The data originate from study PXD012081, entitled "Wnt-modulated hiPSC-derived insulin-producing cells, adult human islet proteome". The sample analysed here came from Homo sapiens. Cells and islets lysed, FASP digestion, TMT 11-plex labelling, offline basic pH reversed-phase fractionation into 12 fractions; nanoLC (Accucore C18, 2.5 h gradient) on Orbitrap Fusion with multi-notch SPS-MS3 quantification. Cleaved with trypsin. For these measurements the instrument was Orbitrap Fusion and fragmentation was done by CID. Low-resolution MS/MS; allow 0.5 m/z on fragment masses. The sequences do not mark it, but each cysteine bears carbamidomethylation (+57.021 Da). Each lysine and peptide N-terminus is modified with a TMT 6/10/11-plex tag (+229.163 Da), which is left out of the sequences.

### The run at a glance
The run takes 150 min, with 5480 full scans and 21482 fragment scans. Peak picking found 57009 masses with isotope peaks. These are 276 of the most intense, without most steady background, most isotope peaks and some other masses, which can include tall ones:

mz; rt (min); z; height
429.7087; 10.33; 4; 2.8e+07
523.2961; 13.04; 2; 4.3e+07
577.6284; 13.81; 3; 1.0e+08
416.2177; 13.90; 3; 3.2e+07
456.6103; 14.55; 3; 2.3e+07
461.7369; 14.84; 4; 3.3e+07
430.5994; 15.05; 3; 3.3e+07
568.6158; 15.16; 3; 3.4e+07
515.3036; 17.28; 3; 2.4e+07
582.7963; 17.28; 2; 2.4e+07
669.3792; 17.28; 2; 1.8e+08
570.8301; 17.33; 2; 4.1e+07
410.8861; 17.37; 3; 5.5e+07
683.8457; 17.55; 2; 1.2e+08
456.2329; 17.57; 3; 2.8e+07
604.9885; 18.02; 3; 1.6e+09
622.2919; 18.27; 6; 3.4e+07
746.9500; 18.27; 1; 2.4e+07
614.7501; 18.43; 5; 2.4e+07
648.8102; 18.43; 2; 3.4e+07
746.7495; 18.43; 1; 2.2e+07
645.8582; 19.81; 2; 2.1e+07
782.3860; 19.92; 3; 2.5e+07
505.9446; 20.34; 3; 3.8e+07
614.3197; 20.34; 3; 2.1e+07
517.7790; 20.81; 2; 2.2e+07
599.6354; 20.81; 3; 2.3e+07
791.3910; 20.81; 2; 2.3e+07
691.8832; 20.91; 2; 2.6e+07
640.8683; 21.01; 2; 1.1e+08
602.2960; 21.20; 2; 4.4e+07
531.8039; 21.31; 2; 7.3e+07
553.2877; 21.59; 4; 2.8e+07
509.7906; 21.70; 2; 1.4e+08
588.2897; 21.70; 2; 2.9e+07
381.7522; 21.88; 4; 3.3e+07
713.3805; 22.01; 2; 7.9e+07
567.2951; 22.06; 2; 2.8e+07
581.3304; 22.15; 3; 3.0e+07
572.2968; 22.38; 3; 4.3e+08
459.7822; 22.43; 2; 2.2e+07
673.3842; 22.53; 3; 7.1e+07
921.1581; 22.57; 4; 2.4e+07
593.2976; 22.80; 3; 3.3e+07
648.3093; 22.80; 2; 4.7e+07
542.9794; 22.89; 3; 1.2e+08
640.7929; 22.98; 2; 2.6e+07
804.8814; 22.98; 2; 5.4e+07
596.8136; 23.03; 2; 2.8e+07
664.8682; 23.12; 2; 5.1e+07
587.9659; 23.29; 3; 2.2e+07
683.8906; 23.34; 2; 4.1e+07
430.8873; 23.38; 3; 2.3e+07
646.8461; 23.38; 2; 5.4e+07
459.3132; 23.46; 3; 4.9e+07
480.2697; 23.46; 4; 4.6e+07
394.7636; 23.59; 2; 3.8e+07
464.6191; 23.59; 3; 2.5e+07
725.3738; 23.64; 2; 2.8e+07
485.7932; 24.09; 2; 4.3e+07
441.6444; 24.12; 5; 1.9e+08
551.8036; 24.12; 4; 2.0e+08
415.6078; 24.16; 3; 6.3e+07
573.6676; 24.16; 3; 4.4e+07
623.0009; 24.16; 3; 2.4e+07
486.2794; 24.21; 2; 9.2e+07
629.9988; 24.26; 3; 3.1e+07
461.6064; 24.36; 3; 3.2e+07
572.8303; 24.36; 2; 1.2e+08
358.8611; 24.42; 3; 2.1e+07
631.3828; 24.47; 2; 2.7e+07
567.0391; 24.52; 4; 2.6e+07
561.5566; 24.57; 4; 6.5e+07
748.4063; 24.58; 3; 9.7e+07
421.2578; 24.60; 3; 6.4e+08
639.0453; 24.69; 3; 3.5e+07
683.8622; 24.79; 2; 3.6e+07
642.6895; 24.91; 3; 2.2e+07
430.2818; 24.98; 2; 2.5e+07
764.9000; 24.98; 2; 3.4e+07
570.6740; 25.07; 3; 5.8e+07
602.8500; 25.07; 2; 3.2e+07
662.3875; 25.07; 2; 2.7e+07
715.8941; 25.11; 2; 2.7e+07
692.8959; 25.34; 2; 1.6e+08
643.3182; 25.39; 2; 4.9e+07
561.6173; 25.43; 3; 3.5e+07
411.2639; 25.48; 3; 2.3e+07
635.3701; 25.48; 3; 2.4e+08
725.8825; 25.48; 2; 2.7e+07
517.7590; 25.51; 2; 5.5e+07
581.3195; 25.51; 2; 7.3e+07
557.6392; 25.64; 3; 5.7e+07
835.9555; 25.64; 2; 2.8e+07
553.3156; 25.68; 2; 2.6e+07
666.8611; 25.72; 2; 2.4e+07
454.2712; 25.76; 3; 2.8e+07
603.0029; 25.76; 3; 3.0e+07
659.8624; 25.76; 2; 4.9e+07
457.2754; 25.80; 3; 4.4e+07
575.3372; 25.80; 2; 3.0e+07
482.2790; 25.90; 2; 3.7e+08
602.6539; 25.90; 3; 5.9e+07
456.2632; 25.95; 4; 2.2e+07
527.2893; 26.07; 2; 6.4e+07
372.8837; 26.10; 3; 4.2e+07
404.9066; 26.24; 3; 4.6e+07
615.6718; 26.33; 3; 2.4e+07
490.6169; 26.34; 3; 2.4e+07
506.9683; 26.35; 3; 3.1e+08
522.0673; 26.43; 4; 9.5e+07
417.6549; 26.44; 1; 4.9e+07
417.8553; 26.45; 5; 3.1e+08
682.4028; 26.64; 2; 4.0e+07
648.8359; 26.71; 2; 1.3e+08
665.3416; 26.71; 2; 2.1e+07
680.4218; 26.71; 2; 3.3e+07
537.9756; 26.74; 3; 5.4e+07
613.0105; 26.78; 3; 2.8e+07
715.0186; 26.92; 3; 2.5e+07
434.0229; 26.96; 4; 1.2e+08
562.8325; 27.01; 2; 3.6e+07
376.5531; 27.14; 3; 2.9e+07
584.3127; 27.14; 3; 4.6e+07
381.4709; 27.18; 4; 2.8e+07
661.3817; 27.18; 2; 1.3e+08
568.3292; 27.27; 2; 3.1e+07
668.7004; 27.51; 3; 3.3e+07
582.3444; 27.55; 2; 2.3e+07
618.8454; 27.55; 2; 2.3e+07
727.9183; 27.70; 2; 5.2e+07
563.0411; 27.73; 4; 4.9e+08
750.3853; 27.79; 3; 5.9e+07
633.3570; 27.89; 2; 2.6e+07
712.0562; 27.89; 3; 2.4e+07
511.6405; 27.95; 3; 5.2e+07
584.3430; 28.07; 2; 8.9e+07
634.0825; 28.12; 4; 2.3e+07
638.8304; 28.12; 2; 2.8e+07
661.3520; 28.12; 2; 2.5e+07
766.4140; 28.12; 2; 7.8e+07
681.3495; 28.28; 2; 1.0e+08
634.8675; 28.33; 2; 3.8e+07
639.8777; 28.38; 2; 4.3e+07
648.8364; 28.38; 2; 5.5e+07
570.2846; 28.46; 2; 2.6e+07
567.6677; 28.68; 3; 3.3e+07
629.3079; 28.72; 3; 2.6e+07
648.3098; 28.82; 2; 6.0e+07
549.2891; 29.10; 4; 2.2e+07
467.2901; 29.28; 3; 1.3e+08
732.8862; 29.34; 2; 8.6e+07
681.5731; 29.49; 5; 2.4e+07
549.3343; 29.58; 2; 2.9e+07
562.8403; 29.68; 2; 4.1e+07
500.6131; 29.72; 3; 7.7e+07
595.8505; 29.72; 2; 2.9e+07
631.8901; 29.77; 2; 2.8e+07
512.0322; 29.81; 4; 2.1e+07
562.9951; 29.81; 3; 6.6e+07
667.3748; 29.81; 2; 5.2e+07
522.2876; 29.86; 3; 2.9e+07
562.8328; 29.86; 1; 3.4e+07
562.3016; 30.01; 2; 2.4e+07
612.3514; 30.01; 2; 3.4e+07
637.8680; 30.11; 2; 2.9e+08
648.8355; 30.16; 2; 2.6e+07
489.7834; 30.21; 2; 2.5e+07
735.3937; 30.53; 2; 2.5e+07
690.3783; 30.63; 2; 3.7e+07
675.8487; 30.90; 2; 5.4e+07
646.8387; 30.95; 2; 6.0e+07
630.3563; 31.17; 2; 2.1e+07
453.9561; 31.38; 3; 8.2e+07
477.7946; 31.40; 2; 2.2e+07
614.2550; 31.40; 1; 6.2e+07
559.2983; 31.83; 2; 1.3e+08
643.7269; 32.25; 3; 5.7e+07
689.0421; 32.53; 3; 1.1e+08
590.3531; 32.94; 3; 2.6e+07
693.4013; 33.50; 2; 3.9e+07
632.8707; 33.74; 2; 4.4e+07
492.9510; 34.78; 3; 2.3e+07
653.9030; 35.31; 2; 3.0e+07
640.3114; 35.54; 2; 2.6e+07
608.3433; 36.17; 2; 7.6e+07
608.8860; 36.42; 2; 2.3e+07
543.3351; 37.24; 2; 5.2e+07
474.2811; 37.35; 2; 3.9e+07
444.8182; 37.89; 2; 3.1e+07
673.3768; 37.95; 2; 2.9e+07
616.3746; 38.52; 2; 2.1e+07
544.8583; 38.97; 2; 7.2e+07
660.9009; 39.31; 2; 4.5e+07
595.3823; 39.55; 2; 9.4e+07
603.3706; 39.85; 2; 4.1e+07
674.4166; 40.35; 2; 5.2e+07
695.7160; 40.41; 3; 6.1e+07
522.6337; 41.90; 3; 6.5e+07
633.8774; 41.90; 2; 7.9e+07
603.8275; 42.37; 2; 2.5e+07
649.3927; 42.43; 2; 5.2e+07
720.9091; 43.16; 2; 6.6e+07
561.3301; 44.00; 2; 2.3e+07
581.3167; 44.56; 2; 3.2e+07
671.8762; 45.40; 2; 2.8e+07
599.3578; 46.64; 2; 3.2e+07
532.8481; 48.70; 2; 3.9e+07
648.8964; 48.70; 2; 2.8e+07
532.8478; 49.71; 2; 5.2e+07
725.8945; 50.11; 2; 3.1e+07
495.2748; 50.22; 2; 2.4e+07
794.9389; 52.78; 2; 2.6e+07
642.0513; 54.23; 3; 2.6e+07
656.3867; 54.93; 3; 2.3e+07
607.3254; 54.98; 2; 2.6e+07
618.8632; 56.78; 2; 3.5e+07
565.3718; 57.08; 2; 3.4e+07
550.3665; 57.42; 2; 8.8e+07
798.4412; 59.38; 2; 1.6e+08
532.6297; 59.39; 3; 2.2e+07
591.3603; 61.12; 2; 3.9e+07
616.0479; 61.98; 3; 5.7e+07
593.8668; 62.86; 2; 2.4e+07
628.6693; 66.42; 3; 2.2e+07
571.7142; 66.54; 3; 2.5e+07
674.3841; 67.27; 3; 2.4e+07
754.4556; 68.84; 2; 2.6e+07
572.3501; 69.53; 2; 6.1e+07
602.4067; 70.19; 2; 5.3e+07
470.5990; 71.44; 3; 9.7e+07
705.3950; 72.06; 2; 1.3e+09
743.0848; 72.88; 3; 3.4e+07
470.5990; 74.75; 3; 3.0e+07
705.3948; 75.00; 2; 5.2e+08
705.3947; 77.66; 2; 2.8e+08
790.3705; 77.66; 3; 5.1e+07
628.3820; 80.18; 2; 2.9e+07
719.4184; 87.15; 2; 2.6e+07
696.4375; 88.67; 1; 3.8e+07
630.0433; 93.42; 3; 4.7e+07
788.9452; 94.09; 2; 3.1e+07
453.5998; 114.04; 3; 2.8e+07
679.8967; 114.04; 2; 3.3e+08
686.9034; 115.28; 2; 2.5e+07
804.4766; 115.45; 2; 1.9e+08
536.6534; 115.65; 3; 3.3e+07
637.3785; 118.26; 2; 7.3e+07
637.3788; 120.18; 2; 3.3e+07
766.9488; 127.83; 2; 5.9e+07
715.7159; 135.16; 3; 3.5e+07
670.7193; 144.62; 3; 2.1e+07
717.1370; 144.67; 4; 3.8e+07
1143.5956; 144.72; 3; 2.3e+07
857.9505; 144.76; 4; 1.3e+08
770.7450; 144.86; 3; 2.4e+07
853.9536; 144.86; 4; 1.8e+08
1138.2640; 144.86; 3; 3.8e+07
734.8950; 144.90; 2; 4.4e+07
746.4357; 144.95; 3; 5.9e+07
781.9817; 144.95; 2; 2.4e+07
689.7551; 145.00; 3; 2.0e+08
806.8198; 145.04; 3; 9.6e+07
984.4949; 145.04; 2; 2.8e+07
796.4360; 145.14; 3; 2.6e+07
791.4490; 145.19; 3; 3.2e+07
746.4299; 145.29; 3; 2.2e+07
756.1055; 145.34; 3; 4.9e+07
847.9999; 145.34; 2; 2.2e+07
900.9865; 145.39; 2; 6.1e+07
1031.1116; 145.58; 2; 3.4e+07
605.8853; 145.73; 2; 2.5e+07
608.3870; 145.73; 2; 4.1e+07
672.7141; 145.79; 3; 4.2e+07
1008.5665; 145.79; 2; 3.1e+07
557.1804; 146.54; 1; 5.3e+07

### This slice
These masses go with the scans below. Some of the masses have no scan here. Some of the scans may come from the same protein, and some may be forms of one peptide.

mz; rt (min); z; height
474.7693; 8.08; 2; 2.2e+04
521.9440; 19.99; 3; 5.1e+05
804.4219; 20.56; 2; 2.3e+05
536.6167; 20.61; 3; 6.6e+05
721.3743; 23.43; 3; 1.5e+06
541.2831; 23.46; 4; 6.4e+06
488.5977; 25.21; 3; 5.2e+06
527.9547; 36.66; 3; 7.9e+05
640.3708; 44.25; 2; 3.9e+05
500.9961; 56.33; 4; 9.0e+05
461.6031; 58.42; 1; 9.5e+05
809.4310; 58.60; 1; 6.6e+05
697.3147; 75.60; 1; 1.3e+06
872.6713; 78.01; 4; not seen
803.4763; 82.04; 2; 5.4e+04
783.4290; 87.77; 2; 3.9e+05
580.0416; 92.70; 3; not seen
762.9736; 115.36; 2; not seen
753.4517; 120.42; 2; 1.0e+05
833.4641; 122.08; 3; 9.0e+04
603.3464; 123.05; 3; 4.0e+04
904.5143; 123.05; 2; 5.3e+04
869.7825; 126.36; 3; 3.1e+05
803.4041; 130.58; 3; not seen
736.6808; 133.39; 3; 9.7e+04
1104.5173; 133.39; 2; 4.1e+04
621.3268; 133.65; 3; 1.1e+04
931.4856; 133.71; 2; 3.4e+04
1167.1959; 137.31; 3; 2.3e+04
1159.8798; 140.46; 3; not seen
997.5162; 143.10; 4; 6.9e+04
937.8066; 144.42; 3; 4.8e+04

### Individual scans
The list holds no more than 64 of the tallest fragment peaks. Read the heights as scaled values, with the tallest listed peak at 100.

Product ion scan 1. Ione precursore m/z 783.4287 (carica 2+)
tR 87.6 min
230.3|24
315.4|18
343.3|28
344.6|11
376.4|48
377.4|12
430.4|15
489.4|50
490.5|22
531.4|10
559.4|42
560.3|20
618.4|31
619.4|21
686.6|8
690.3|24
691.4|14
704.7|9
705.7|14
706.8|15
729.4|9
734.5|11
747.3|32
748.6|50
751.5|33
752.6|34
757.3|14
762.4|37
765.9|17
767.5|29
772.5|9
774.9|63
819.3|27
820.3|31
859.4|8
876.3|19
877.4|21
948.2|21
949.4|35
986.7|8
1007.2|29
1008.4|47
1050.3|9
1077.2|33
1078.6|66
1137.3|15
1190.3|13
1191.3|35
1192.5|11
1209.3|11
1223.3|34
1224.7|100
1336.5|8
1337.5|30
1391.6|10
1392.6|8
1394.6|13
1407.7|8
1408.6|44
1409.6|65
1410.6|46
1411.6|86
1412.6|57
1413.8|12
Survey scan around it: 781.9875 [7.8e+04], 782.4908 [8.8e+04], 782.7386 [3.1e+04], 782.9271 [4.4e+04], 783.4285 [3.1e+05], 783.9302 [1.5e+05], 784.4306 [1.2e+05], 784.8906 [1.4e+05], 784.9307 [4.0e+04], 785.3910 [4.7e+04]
Candidate sequences:
#1 ISEMEEELK - almost certain
Source protein: Protein phosphatase 1 regulatory subunit 12A (PPP1R12A, O14974)
Peak labels: a1 315.4 | b1 343.3 | y1 376.4 | y1 isotope 377.4 | b2 430.4 | y2 489.4 | y2 isotope 490.5 | a3 531.4 | b3 559.4 | b3 isotope 560.3 | y3 618.4 | b4 690.3 | b4 isotope 691.4 | y4-H2O 729.4 | y4 747.3 | b5 819.3 | y5-NH3 859.4 | y5 876.3 | y8 1223.3

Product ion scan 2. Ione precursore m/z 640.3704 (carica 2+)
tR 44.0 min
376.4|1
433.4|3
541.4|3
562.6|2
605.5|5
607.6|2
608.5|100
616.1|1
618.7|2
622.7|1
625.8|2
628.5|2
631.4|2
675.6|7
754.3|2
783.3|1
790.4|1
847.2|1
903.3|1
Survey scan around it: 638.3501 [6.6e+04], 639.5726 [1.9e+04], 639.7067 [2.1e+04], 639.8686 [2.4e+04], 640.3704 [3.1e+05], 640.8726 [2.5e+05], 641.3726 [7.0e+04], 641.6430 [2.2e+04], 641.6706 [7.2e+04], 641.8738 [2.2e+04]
Candidate sequences:
#1 M[Oxidation]IDIEGK - highly likely
Source protein: Gem-associated protein 5 (GEMIN5, Q8TEQ6)
Peak labels: y2 433.4 | y3 562.6 | b3 605.5 | precursor-H2O++ 631.4 | y4 675.6

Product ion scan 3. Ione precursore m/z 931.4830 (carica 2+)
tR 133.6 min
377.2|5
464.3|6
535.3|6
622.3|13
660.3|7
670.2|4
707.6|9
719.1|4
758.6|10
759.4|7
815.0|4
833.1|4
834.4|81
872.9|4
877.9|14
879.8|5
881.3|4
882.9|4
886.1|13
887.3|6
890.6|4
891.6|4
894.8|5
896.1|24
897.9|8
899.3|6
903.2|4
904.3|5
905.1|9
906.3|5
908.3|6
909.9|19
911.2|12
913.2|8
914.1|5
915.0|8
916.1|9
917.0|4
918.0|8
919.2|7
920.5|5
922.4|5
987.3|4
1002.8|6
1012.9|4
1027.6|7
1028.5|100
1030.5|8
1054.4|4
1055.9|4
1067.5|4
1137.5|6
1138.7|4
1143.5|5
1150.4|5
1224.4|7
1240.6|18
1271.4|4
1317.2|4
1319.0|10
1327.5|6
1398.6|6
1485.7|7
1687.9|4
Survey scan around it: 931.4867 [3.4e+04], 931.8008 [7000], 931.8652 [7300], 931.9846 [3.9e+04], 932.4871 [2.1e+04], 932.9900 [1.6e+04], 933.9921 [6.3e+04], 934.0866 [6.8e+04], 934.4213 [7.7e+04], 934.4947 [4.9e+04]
Candidate sequences:
#1 FSASPDPVLQWTER - almost certain
Source protein: F-box only protein 17 (FBXO17, Q96EF6)
Peak labels: b1 377.2 | b2 464.3 | b3 535.3 | b4 622.3 | b6 834.4 | precursor-H2O++ 922.4 | y8 1028.5 | b8 1030.5 | y10 1240.6 | y12 1398.6 | y13 1485.7 | b13 1687.9

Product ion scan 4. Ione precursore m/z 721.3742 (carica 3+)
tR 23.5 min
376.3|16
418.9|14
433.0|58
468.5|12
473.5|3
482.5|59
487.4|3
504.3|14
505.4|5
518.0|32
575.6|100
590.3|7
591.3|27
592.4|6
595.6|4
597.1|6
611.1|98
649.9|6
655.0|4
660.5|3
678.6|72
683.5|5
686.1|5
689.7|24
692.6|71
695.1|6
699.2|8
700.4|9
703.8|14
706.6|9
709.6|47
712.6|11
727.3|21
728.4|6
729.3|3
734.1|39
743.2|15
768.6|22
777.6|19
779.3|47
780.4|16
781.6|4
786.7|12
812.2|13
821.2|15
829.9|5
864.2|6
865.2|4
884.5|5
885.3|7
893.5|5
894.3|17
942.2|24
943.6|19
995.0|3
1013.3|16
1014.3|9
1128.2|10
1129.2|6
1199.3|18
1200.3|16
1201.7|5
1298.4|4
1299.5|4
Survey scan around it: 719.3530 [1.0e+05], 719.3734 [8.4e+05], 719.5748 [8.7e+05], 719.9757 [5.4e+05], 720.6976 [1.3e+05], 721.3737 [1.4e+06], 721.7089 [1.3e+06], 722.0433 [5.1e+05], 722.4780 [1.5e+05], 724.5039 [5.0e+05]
Candidate sequences:
#1 CLSHHVADAYTSSQK - almost certain
Source protein: Torsin-1A-interacting protein 2 (TOR1AIP2, Q8NFQ8)
Peak labels: y1 376.3 | b5++ 433.0 | b6++ 482.5 | y2 504.3 | y2 isotope 505.4 | b7++ 518.0 | b8++ 575.6 | b3 590.3 | y3 591.3 | y3 isotope 592.4 | b9++ 611.1 | y10++ 649.9 | y4 678.6 | b10++ 692.6 | b4 727.3 | b4 isotope 728.4 | b11-H2O++ 734.1 | b11++ 743.2 | y5 779.3 | y5 isotope 780.4 | y12++ or b12++ 786.7 | b13++ 829.9 | b5 864.2 | b5 isotope 865.2 | b14++ 894.3 | y6 942.2 | y7 1013.3 | y7 isotope 1014.3 | y10 1298.4 | y10 isotope 1299.5

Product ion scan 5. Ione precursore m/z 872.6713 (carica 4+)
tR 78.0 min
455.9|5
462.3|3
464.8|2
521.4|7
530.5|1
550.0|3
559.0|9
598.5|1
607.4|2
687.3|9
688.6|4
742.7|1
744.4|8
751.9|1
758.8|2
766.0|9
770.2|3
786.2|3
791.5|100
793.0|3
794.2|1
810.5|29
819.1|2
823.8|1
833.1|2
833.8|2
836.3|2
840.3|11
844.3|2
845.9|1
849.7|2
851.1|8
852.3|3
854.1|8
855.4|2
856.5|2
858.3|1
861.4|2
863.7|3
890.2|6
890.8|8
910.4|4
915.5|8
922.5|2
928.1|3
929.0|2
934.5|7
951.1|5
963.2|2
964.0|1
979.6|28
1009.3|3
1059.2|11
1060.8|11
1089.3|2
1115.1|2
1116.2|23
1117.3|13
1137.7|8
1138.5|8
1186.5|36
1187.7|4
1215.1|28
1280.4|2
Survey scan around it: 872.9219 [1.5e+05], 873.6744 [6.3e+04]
Candidate sequences:
#1 MTPQGPSMGPPGYGGNPSVR[Dimethyl]P[Oxidation]GLAQSGMDQSR - less likely
#2 MTPQGPSMGPPGYGGNPSVR[Dimethyl]PGLAQSGM[Oxidation]DQSR - less likely
Source protein: SWI/SNF-related matrix-associated actin-dependent regulator of chromatin subfamily D member 1 (SMARCD1, Q96GM5), if the peptide is right
Peak labels for the first candidate: b3 or b9++ 559.0 | b4 687.3 | b13++ 766.0 | y23+++ 791.5 | y24+++ 810.5 | y8-H2O 890.2 | b7-H2O 910.4 | y17++ 922.5 | y18++ 951.1 | y19++ 979.6 | b8 1059.2 | y20++ 1060.8 | y21++ 1089.3 | b9 1116.2 | b9 isotope 1117.3 | y22++ 1138.5 | y23++ 1186.5 | y24++ 1215.1

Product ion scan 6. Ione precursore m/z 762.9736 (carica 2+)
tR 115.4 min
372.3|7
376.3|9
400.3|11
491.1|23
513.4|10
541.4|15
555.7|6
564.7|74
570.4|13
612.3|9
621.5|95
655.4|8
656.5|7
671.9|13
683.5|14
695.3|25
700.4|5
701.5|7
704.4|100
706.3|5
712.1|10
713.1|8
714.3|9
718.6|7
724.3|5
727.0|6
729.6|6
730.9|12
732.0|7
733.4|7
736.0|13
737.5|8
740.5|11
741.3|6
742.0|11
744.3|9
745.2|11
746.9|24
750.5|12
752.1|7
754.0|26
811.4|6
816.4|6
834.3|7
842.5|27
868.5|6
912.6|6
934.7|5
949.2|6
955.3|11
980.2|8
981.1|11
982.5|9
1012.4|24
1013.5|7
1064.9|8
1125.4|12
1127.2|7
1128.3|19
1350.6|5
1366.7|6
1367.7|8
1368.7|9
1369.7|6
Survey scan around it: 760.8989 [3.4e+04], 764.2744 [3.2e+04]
Candidate sequences:
#1 GLLGIGAGNVAVVR - almost certain
Source protein: Major facilitator superfamily domain-containing protein 8 (MFSD8, Q8NHS3)
Peak labels: a2 372.3 | b2 400.3 | b3 513.4 | b4 570.4 | a5 655.4 | b5 683.5 | y7 714.3 | b6 740.5 | b6 isotope 741.3 | precursor-H2O++ 754.0 | b7 811.4 | y9 842.5 | b8 868.5 | y10 955.3 | b9 982.5 | y11 1012.4 | y11 isotope 1013.5 | b13 1350.6

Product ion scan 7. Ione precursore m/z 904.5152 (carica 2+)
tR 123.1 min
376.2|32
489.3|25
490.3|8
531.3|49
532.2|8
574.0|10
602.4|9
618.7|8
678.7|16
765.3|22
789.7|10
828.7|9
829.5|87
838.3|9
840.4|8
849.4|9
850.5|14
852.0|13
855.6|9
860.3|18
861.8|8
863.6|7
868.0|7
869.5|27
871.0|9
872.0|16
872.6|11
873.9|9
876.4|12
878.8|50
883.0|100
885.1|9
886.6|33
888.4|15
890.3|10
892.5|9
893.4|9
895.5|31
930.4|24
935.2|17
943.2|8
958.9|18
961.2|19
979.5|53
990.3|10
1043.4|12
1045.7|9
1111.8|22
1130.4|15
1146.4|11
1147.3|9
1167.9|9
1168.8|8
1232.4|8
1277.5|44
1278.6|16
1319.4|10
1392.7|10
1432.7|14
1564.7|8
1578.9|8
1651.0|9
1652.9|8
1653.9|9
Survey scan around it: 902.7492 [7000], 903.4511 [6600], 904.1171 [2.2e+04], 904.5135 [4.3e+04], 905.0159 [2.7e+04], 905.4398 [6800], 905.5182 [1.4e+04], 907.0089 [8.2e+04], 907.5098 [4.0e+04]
Candidate sequences:
#1 SVN[Deamidated]FSLTPNEIK - almost certain
Source protein: Microtubule-associated protein 1B (MAP1B, P46821)
Peak labels: y1 376.2 | y2 489.3 | y2 isotope 490.3 | b3 531.3 | b3 isotope 532.2 | b5 765.3 | y5 829.5 | b6-H2O 860.3 | precursor-H2O++ 895.5 | y6 930.4 | b7 979.5 | y7 1043.4 | y9 1277.5 | y9 isotope 1278.6 | y10 1392.7 | b11 1432.7

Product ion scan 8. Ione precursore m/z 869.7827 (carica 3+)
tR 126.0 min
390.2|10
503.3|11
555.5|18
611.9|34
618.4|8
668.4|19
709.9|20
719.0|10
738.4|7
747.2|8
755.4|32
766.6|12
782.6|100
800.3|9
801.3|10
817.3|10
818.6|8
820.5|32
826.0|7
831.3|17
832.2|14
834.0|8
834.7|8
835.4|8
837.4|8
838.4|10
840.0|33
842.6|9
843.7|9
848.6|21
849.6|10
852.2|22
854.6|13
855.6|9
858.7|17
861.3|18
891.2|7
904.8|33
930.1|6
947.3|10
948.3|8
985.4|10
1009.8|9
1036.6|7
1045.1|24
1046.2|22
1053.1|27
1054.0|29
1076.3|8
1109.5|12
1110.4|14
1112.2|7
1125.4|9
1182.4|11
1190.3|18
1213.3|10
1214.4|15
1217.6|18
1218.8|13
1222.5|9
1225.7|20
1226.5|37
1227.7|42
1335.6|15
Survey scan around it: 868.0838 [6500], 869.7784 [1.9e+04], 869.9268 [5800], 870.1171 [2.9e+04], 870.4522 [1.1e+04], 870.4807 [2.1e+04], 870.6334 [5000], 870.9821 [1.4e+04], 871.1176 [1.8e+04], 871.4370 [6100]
Candidate sequences:
#1 CLPSNEDKEEFPLCALAR - almost certain
Source protein: F-box only protein 17 (FBXO17, Q96EF6)
Peak labels: b1 390.2 | b2 503.3 | b9++ 766.6 | y7 800.3 | b5 801.3 | b11++ 904.8 | y8 947.3 | y8 isotope 948.3 | b13++ 1009.8 | y16++ 1053.1 | y9 1076.3 | y17++ 1109.5 | b15++ 1125.4 | b17++ 1217.6

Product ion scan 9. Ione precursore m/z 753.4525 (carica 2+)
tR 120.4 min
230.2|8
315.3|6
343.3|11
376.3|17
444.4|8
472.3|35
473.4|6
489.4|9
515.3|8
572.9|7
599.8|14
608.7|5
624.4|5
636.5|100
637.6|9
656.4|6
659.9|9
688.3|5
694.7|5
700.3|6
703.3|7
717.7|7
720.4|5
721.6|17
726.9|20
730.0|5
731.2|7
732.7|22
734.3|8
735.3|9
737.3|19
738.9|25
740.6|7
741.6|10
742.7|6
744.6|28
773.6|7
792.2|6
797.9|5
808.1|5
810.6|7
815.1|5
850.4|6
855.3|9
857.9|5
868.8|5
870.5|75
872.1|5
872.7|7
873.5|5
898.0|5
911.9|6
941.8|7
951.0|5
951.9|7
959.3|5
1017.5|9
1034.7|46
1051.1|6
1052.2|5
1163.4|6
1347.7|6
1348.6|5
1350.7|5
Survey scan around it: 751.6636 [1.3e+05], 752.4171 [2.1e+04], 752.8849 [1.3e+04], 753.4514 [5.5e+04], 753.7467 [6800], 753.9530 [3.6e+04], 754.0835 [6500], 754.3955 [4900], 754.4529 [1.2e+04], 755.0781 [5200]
Candidate sequences:
#1 IEPSVN[Deamidated]FLK - almost certain
Source protein: Vesicular integral-membrane protein VIP36 (LMAN2, Q12907)
Peak labels: a1 315.3 | b1 343.3 | y1 376.3 | a2 444.4 | b2 472.3 | b2 isotope 473.4 | y2 489.4 | y3 636.5 | y3 isotope 637.6 | b4 656.4 | precursor-H2O++ 744.6 | b6 870.5 | b7 1017.5 | y7 1034.7

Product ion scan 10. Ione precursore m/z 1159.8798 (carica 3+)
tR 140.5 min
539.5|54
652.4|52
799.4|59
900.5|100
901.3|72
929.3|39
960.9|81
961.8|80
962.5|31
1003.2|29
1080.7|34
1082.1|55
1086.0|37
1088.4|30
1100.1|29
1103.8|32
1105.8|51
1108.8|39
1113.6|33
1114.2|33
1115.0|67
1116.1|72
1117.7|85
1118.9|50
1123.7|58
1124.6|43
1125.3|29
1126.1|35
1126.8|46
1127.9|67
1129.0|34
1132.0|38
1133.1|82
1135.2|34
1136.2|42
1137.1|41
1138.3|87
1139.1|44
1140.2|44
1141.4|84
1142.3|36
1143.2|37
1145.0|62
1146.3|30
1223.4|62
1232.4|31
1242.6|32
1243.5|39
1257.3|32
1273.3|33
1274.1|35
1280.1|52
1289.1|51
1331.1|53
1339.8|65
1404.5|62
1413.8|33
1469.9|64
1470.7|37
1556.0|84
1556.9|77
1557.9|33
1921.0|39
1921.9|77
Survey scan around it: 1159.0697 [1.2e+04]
Candidate sequences:
#1 LGHM[Oxidation]ACMVENECEDPSQETITFLYK isolated at M+1 - more likely than not
Source protein: DNA mismatch repair protein Msh6 (MSH6, P52701), if the peptide is right
Peak labels: y2 539.5 | y3 652.4 | y4 799.4 | y5 or y13++ 900.5 | y7 1115.0 | b17++ 1117.7 | b20++ 1289.1 | b21++ 1339.8 | b23++ 1469.9 | y11 1556.0 | y11 isotope 1556.9 | b14 1921.9

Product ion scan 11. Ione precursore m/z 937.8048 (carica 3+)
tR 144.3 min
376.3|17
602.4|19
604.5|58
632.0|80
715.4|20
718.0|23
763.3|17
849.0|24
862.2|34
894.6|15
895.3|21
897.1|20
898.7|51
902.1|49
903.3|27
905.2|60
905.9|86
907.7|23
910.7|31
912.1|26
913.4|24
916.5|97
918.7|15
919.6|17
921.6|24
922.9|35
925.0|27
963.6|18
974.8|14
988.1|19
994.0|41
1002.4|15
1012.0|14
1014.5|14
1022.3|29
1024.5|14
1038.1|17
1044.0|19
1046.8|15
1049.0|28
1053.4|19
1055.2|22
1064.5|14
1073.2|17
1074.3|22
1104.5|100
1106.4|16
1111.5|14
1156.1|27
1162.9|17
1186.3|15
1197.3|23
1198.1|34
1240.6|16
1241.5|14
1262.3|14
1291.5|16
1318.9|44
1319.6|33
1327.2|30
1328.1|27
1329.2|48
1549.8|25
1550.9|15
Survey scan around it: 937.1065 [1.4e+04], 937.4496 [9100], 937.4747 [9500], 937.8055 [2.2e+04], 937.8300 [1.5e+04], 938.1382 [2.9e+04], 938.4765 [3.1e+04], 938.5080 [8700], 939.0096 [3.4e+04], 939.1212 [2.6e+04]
Candidate sequences:
#1 ASLTLFCPEEGDWKN[Deamidated]SNLDR - highly likely
Source protein: Microtubule-associated protein 1B (MAP1B, P46821)
Peak labels: b4 602.4 | y5 604.5 | y8++ 632.0 | b5 715.4 | y10++ or b11++ 718.0 | b6 862.2 | y13++ 895.3 | b7 1022.3 | b14-H2O++ 1038.1 | y15++ 1049.0 | b15++ 1104.5 | y17++ 1156.1 | b19++ 1318.9 | b12 1549.8 | b12 isotope 1550.9

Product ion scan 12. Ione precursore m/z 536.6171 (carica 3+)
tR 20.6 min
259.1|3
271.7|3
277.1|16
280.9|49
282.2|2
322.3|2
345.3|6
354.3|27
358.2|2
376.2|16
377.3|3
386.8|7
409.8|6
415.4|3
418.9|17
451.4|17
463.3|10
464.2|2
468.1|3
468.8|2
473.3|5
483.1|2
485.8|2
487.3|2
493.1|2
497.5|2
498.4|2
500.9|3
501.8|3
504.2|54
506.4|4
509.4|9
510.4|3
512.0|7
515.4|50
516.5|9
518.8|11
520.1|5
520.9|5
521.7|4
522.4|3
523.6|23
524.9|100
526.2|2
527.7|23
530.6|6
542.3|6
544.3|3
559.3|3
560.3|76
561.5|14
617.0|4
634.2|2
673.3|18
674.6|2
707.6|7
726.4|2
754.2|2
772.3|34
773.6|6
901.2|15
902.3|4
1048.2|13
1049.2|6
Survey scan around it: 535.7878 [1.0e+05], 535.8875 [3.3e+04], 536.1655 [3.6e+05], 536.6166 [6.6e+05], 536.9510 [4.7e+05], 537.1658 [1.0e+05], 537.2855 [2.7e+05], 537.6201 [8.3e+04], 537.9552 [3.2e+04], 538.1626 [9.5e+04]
Candidate sequences:
#1 GQEEVEM[Oxidation]PSK - almost certain
Source protein: Protein RRP5 homolog (PDCD11, Q14690)
Peak labels: a1 259.1 | y3++ 280.9 | y4++ 354.3 | y1 376.2 | y1 isotope 377.3 | b5++ 386.8 | y5++ 418.9 | b6++ 451.4 | y2 463.3 | y2 isotope 464.2 | y6++ 468.1 | b7++ 524.9 | b3-H2O 526.2 | y3-H2O 542.3 | b3 544.3 | y3 560.3 | y3 isotope 561.5 | b4 673.3 | y4 707.6 | b5 772.3 | b6 901.2 | b6 isotope 902.3

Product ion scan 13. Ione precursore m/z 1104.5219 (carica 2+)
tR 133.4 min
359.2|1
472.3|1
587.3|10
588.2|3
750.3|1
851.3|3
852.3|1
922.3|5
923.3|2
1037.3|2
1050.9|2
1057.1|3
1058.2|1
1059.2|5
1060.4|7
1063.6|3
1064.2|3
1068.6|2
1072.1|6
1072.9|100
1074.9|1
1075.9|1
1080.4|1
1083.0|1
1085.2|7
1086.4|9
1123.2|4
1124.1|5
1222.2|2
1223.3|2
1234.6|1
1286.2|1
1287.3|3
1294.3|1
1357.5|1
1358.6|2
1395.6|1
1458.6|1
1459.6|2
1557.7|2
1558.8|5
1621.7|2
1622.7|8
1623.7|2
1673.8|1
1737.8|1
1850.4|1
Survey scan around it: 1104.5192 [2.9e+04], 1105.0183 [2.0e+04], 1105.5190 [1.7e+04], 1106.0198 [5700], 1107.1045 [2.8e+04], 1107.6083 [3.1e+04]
Candidate sequences:
#1 EIDYTAYPWFAGNM[Oxidation]ER - highly likely
Source protein: Guanine nucleotide exchange factor VAV2 (VAV2, P52735)
Peak labels: b3 587.3 | b3 isotope 588.2 | b5 851.3 | b5 isotope 852.3 | b6 922.3 | b6 isotope 923.3 | b7 1085.2 | y9 1123.2 | a11 1558.8

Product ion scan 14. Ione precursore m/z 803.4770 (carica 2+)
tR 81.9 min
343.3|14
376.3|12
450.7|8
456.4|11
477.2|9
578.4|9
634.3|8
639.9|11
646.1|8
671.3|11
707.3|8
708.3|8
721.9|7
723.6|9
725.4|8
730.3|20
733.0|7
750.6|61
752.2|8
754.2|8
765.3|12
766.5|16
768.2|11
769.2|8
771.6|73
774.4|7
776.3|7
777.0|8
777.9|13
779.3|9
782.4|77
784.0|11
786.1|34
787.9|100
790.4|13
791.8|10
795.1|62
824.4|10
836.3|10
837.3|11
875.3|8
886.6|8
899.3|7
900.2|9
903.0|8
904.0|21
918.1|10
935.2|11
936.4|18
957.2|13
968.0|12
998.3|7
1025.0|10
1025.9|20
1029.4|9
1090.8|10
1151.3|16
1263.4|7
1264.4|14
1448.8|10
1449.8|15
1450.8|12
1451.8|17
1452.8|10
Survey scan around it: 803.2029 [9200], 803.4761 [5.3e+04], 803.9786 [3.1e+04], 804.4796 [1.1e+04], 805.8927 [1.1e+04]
Candidate sequences:
#1 LLNTVEETTK - highly likely
Source protein: Kinesin-like protein KIF11 (KIF11, P52732)
Peak labels: b1 343.3 | y1 376.3 | b2 456.4 | y2 477.2 | y3 578.4 | b4 671.3 | y4 707.3 | y5 836.3 | b6 899.3

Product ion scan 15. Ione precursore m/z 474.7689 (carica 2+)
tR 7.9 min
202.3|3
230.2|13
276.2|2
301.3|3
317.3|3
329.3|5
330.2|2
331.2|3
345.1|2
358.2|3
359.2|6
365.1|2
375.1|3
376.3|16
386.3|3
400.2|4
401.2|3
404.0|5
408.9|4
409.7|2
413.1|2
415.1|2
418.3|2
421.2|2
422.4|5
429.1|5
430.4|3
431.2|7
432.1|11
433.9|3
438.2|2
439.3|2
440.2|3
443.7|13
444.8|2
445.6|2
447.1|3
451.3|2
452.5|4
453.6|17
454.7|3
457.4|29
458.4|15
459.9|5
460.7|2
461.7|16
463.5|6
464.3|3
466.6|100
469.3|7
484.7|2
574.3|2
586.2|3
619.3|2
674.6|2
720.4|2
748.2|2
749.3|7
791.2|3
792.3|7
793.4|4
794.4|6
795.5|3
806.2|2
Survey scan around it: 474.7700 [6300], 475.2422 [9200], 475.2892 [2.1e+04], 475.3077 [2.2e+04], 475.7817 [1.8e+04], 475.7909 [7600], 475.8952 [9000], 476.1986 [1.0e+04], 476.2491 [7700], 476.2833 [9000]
Candidate sequences:
#1 DTAGVTR - about even
Source protein: Protein phosphatase 1 regulatory subunit 12A (PPP1R12A, O14974), if the peptide is right
Peak labels: y2 276.2 | a1 317.3 | b1 345.1 | y3-NH3 358.2 | y3 375.1 | a2 418.3 | y4 432.1 | precursor-NH3++ 466.6 | b4 574.3

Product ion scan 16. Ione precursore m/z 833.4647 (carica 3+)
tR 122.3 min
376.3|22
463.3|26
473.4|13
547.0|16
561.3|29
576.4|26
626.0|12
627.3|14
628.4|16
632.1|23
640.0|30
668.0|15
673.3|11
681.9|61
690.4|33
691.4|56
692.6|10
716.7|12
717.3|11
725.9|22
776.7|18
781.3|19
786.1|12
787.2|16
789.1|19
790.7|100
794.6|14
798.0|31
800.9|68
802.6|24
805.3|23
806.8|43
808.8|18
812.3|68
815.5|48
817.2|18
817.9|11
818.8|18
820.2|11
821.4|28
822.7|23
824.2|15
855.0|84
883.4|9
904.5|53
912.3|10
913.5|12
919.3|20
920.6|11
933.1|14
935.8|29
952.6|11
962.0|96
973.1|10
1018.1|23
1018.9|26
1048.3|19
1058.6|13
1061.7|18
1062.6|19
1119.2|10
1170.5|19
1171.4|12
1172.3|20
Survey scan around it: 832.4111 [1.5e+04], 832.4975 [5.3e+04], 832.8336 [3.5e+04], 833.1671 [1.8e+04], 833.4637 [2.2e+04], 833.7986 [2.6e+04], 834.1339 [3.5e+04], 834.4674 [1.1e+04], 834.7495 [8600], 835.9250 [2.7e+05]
Candidate sequences:
#1 KAEASFWTAEEVDLSK - almost certain
Source protein: Ribonucleoside-diphosphate reductase subunit M2 (RRM2, P31350)
Peak labels: y1 376.3 | y2 463.3 | b5++ 473.4 | b6++ 547.0 | y3 576.4 | b7++ 640.0 | b8++ 690.4 | y4 691.4 | b9++ 725.9 | b10++ 790.7 | y12++ 821.4 | b11++ 855.0 | b12++ 904.5 | b13++ 962.0

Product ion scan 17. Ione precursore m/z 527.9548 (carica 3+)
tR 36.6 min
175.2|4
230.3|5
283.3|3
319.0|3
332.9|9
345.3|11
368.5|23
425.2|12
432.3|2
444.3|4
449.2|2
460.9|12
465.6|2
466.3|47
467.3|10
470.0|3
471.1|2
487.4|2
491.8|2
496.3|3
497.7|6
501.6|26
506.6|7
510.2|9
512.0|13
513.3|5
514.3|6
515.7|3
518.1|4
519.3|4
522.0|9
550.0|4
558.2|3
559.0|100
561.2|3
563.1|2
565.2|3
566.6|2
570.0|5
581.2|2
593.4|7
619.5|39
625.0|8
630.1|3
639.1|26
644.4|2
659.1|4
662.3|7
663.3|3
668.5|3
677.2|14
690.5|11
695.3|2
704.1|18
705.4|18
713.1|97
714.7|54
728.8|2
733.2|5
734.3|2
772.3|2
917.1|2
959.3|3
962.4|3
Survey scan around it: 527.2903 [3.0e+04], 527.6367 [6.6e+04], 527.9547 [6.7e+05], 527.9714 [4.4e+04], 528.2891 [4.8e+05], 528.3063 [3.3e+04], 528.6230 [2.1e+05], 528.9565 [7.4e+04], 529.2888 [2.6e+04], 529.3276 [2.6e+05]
Candidate sequences:
#1 DVSLKDCMR - almost certain
Source protein: DNA mismatch repair protein Msh6 (MSH6, P52701)
Peak labels: y1 175.2 | b1 345.3 | b2 444.3 | y5-H2O++ 460.9 | y3 466.3 | y3 isotope 467.3 | y5++ 470.0 | b5++ 501.6 | b3-H2O 513.3 | precursor-H2O+++ 522.0 | b6++ 559.0 | y7++ 570.0 | y4 581.2 | y8++ 619.5 | b7++ 639.1 | b4 644.4

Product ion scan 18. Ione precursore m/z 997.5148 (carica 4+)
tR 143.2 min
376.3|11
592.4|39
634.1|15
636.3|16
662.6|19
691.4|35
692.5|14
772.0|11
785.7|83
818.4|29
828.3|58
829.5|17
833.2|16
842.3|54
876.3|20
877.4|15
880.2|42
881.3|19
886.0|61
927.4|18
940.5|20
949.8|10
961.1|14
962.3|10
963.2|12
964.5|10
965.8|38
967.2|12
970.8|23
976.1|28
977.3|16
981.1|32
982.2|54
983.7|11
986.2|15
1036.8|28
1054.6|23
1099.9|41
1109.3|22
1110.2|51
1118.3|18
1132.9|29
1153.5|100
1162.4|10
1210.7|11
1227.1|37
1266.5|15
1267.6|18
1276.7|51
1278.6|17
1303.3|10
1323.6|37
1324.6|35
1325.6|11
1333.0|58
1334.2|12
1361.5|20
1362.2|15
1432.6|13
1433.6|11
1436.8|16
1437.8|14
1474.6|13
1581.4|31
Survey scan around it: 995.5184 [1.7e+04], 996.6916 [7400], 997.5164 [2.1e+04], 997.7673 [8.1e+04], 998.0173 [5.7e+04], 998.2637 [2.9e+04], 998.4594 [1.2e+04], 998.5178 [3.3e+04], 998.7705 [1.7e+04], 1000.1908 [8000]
Candidate sequences:
#1 YQDEDTPPQEHISPQITNEVIGPELVHVSEK - almost certain
Source protein: Disks large homolog 1 (DLG1, Q12959)
Peak labels: y1 376.3 | y3 592.4 | b3 636.3 | y4 691.4 | y4 isotope 692.5 | b11++ 785.7 | y5 828.3 | b12++ 842.3 | b5 880.2 | b5 isotope 881.3 | y6 927.4 | y15++ 940.5 | b6-H2O 963.2 | b6 981.1 | b16++ 1054.6 | y18++ 1109.3 | y19++ 1153.5 | b18++ 1162.4 | b19++ 1227.1 | y9 1266.5 | y21++ 1278.6 | b9 1303.3 | y10 1323.6 | y10 isotope 1324.6 | b21++ 1333.0 | b22++ 1361.5 | b10 1432.6 | b10 isotope 1433.6 | y11 1436.8 | y11 isotope 1437.8 | b24++ 1474.6

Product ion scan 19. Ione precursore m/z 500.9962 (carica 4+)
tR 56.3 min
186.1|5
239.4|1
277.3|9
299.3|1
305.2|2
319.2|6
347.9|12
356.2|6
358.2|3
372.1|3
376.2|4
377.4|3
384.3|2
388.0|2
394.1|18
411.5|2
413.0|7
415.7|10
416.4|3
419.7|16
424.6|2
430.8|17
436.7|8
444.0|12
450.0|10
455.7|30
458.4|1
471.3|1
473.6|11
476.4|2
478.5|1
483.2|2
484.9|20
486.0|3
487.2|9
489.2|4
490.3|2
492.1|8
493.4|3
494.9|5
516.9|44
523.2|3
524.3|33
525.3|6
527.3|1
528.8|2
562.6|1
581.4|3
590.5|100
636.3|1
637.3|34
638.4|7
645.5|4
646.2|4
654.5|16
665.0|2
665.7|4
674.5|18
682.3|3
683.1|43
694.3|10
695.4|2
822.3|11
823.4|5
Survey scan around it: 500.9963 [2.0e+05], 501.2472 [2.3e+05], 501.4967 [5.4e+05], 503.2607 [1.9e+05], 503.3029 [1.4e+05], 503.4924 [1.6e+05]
Candidate sequences:
#1 FFIGQFSDDRHCSR - almost certain
Source protein: DNA mismatch repair protein Msh6 (MSH6, P52701)
Peak labels: b4++ 347.9 | y9+++ 394.1 | y6++ 415.7 | y11+++ 455.7 | y7++ 473.6 | y8++ 516.9 | b2 524.3 | b2 isotope 525.3 | y9++ 590.5 | b3 637.3 | b3 isotope 638.4 | y10++ 654.5 | y11++ 683.1 | b4 694.3 | b4 isotope 695.4 | b5 822.3 | b5 isotope 823.4

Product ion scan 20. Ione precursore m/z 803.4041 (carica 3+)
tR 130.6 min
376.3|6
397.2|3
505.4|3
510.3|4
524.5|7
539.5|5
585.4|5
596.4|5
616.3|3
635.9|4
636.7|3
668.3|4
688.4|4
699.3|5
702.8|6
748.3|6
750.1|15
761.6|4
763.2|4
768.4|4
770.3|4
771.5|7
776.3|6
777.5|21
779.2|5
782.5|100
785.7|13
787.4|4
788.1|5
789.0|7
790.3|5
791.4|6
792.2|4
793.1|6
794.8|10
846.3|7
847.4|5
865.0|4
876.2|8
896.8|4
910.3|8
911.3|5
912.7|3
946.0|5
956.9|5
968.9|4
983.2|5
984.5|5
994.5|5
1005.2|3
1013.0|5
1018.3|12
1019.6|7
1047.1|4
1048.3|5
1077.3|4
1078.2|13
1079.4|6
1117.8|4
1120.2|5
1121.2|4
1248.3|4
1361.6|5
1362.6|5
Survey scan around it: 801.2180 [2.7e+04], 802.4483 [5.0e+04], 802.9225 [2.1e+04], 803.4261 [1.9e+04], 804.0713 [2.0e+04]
Candidate sequences:
#1 LEIYQEDQIHFM[Oxidation]CPLAR - almost certain
Source protein: Testis-expressed protein 264 (TEX264, Q9Y6I9)
Peak labels: b3 585.4 | y5 616.3 | b4 748.3 | b10++ 750.1 | y6 763.2 | b5 876.2 | b12++ 896.8 | y7 910.3 | y7 isotope 911.3 | y15++ 968.9 | b9 1361.6 | b9 isotope 1362.6

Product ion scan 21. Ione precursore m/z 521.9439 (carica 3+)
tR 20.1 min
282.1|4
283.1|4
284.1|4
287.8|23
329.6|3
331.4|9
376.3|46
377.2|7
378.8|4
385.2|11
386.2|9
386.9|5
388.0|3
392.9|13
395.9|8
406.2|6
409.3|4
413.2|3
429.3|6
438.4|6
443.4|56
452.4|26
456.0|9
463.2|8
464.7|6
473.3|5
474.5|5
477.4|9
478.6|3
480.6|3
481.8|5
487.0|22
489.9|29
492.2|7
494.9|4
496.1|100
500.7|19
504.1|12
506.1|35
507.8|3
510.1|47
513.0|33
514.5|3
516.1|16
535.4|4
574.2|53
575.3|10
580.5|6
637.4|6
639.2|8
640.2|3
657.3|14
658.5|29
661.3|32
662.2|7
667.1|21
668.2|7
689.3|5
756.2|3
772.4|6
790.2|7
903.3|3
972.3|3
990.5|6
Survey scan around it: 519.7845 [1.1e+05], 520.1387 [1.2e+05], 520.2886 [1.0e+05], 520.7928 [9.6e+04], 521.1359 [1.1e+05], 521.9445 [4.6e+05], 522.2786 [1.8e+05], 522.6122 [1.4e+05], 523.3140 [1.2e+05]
Candidate sequences:
#1 ETSAATLSPGASSR - highly likely
Source protein: Testis-expressed protein 264 (TEX264, Q9Y6I9)
Peak labels: y6++ 287.8 | y7++ 331.4 | b6++ 395.9 | y9++ 438.4 | b7-H2O++ 443.4 | b7++ 452.4 | y5 477.4 | b8-H2O++ 487.0 | b8++ 496.1 | precursor-H2O+++ 516.1 | y6 574.2 | y6 isotope 575.3 | y7 661.3 | y7 isotope 662.2 | b5 689.3 | b6-H2O 772.4 | b8 990.5

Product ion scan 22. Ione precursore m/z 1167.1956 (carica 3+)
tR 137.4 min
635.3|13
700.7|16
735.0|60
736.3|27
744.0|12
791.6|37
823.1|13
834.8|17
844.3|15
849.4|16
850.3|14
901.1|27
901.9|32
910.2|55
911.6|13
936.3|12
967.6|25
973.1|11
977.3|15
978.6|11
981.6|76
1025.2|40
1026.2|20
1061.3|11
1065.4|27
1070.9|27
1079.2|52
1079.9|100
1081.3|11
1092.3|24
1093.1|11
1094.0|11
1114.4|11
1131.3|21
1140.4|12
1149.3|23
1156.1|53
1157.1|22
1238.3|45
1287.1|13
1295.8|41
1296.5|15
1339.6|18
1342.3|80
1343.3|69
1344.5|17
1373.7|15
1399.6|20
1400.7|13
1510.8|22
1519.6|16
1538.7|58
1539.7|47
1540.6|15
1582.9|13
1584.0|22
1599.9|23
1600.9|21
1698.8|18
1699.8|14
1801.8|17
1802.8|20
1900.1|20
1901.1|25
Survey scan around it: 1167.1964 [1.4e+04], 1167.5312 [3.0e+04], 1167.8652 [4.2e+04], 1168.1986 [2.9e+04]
Candidate sequences:
#1 LHQQLQDCFSISDCPVWMDSSTTAQCR - almost certain
Source protein: Xylulose kinase (XYLB, O75191)
Peak labels: y5 635.3 | y6 or b4 736.3 | b10++ 744.0 | y7 823.1 | b5 849.4 | b13++ 901.9 | y8 910.2 | b6 977.3 | b14++ 981.6 | y9 1025.2 | y9 isotope 1026.2 | b16++ 1079.9 | y10 1156.1 | y10 isotope 1157.1 | b18++ 1238.3 | b19++ 1295.8 | y11 1342.3 | y11 isotope 1343.3 | b21-H2O++ or y23-H2O++ 1373.7 | b9 1399.6 | b9 isotope 1400.7 | y25++ or b24-NH3++ 1510.8 | b24++ 1519.6 | y13 1538.7 | y13 isotope 1539.7 | b11 1599.9 | b11 isotope 1600.9 | b13 1801.8 | b13 isotope 1802.8

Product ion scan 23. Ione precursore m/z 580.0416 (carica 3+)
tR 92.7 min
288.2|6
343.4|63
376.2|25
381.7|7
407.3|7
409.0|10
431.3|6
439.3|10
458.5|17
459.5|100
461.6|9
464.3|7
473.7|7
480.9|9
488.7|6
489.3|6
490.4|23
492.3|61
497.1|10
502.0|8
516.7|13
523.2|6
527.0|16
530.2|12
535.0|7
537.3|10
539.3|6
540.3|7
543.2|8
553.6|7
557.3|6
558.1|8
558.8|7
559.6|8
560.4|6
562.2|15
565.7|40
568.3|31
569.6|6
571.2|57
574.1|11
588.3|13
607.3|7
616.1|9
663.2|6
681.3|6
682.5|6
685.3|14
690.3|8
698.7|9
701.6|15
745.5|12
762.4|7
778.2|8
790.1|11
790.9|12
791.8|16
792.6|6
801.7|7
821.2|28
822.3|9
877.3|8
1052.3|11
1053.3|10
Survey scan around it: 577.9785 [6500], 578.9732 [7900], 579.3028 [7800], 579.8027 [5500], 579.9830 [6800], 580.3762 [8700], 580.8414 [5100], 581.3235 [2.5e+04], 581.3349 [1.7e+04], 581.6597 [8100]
Candidate sequences: no reliable match

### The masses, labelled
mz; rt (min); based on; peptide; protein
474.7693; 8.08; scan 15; DTAGVTR (only a guess); PPP1R12A, if the peptide is right
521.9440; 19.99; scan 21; ETSAATLSPGASSR; TEX264
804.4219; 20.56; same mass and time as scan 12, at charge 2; GQEEVEM[Oxidation]PSK; PDCD11
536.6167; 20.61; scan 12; GQEEVEM[Oxidation]PSK; PDCD11
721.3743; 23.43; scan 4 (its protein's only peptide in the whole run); CLSHHVADAYTSSQK; TOR1AIP2 (rests on one peptide)
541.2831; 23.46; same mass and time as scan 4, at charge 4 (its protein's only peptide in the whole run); CLSHHVADAYTSSQK; TOR1AIP2 (rests on one peptide)
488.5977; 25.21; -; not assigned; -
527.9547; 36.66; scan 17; DVSLKDCMR; MSH6
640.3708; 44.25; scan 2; M[Oxidation]IDIEGK; GEMIN5
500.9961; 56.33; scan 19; FFIGQFSDDRHCSR; MSH6
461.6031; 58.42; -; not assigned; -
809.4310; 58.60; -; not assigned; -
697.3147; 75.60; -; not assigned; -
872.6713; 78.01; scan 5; MTPQGPSMGPPGYGGNPSVR[Dimethyl]P[Oxidation]GLAQSGMDQSR (only a guess); SMARCD1, if the peptide is right
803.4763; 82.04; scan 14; LLNTVEETTK; KIF11
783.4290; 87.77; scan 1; ISEMEEELK; PPP1R12A
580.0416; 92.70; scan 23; not assigned; -
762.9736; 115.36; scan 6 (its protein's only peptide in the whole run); GLLGIGAGNVAVVR; MFSD8 (rests on one peptide)
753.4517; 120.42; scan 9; IEPSVN[Deamidated]FLK; LMAN2
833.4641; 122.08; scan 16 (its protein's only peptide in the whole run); KAEASFWTAEEVDLSK; RRM2 (rests on one peptide)
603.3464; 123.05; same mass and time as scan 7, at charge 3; SVN[Deamidated]FSLTPNEIK; MAP1B
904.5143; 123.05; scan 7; SVN[Deamidated]FSLTPNEIK; MAP1B
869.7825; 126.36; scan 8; CLPSNEDKEEFPLCALAR; FBXO17
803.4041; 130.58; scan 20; LEIYQEDQIHFM[Oxidation]CPLAR; TEX264
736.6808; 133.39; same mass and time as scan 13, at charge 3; EIDYTAYPWFAGNM[Oxidation]ER; VAV2
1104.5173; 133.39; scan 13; EIDYTAYPWFAGNM[Oxidation]ER; VAV2
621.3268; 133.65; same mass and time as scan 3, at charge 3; FSASPDPVLQWTER; FBXO17
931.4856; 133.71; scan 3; FSASPDPVLQWTER; FBXO17
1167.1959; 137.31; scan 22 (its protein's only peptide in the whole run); LHQQLQDCFSISDCPVWMDSSTTAQCR; XYLB (rests on one peptide)
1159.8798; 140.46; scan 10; LGHM[Oxidation]ACMVENECEDPSQETITFLYK isolated at M+1 (uncertain); MSH6, if the peptide is right
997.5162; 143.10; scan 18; YQDEDTPPQEHISPQITNEVIGPELVHVSEK; DLG1
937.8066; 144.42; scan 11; ASLTLFCPEEGDWKN[Deamidated]SNLDR; MAP1B

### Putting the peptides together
- Scans 3 and 8: 2 peptides of F-box only protein 17 (FBXO17, Q96EF6). These scans cover residues 81-98 and 214-227 of its 278 residues.
- Scans 7 and 11: 2 peptides of Microtubule-associated protein 1B (MAP1B, P46821). These scans cover residues 184-203 and 1276-1287 of its 2468 residues.
- Scans 17 and 19: 2 peptides of DNA mismatch repair protein Msh6 (MSH6, P52701). These scans cover residues 568-581 and 1026-1034 of its 1360 residues. Scan 10 may belong here too.
- Scans 20 and 21: 2 peptides of Testis-expressed protein 264 (TEX264, Q9Y6I9). These scans cover residues 170-186 and 237-250 of its 313 residues.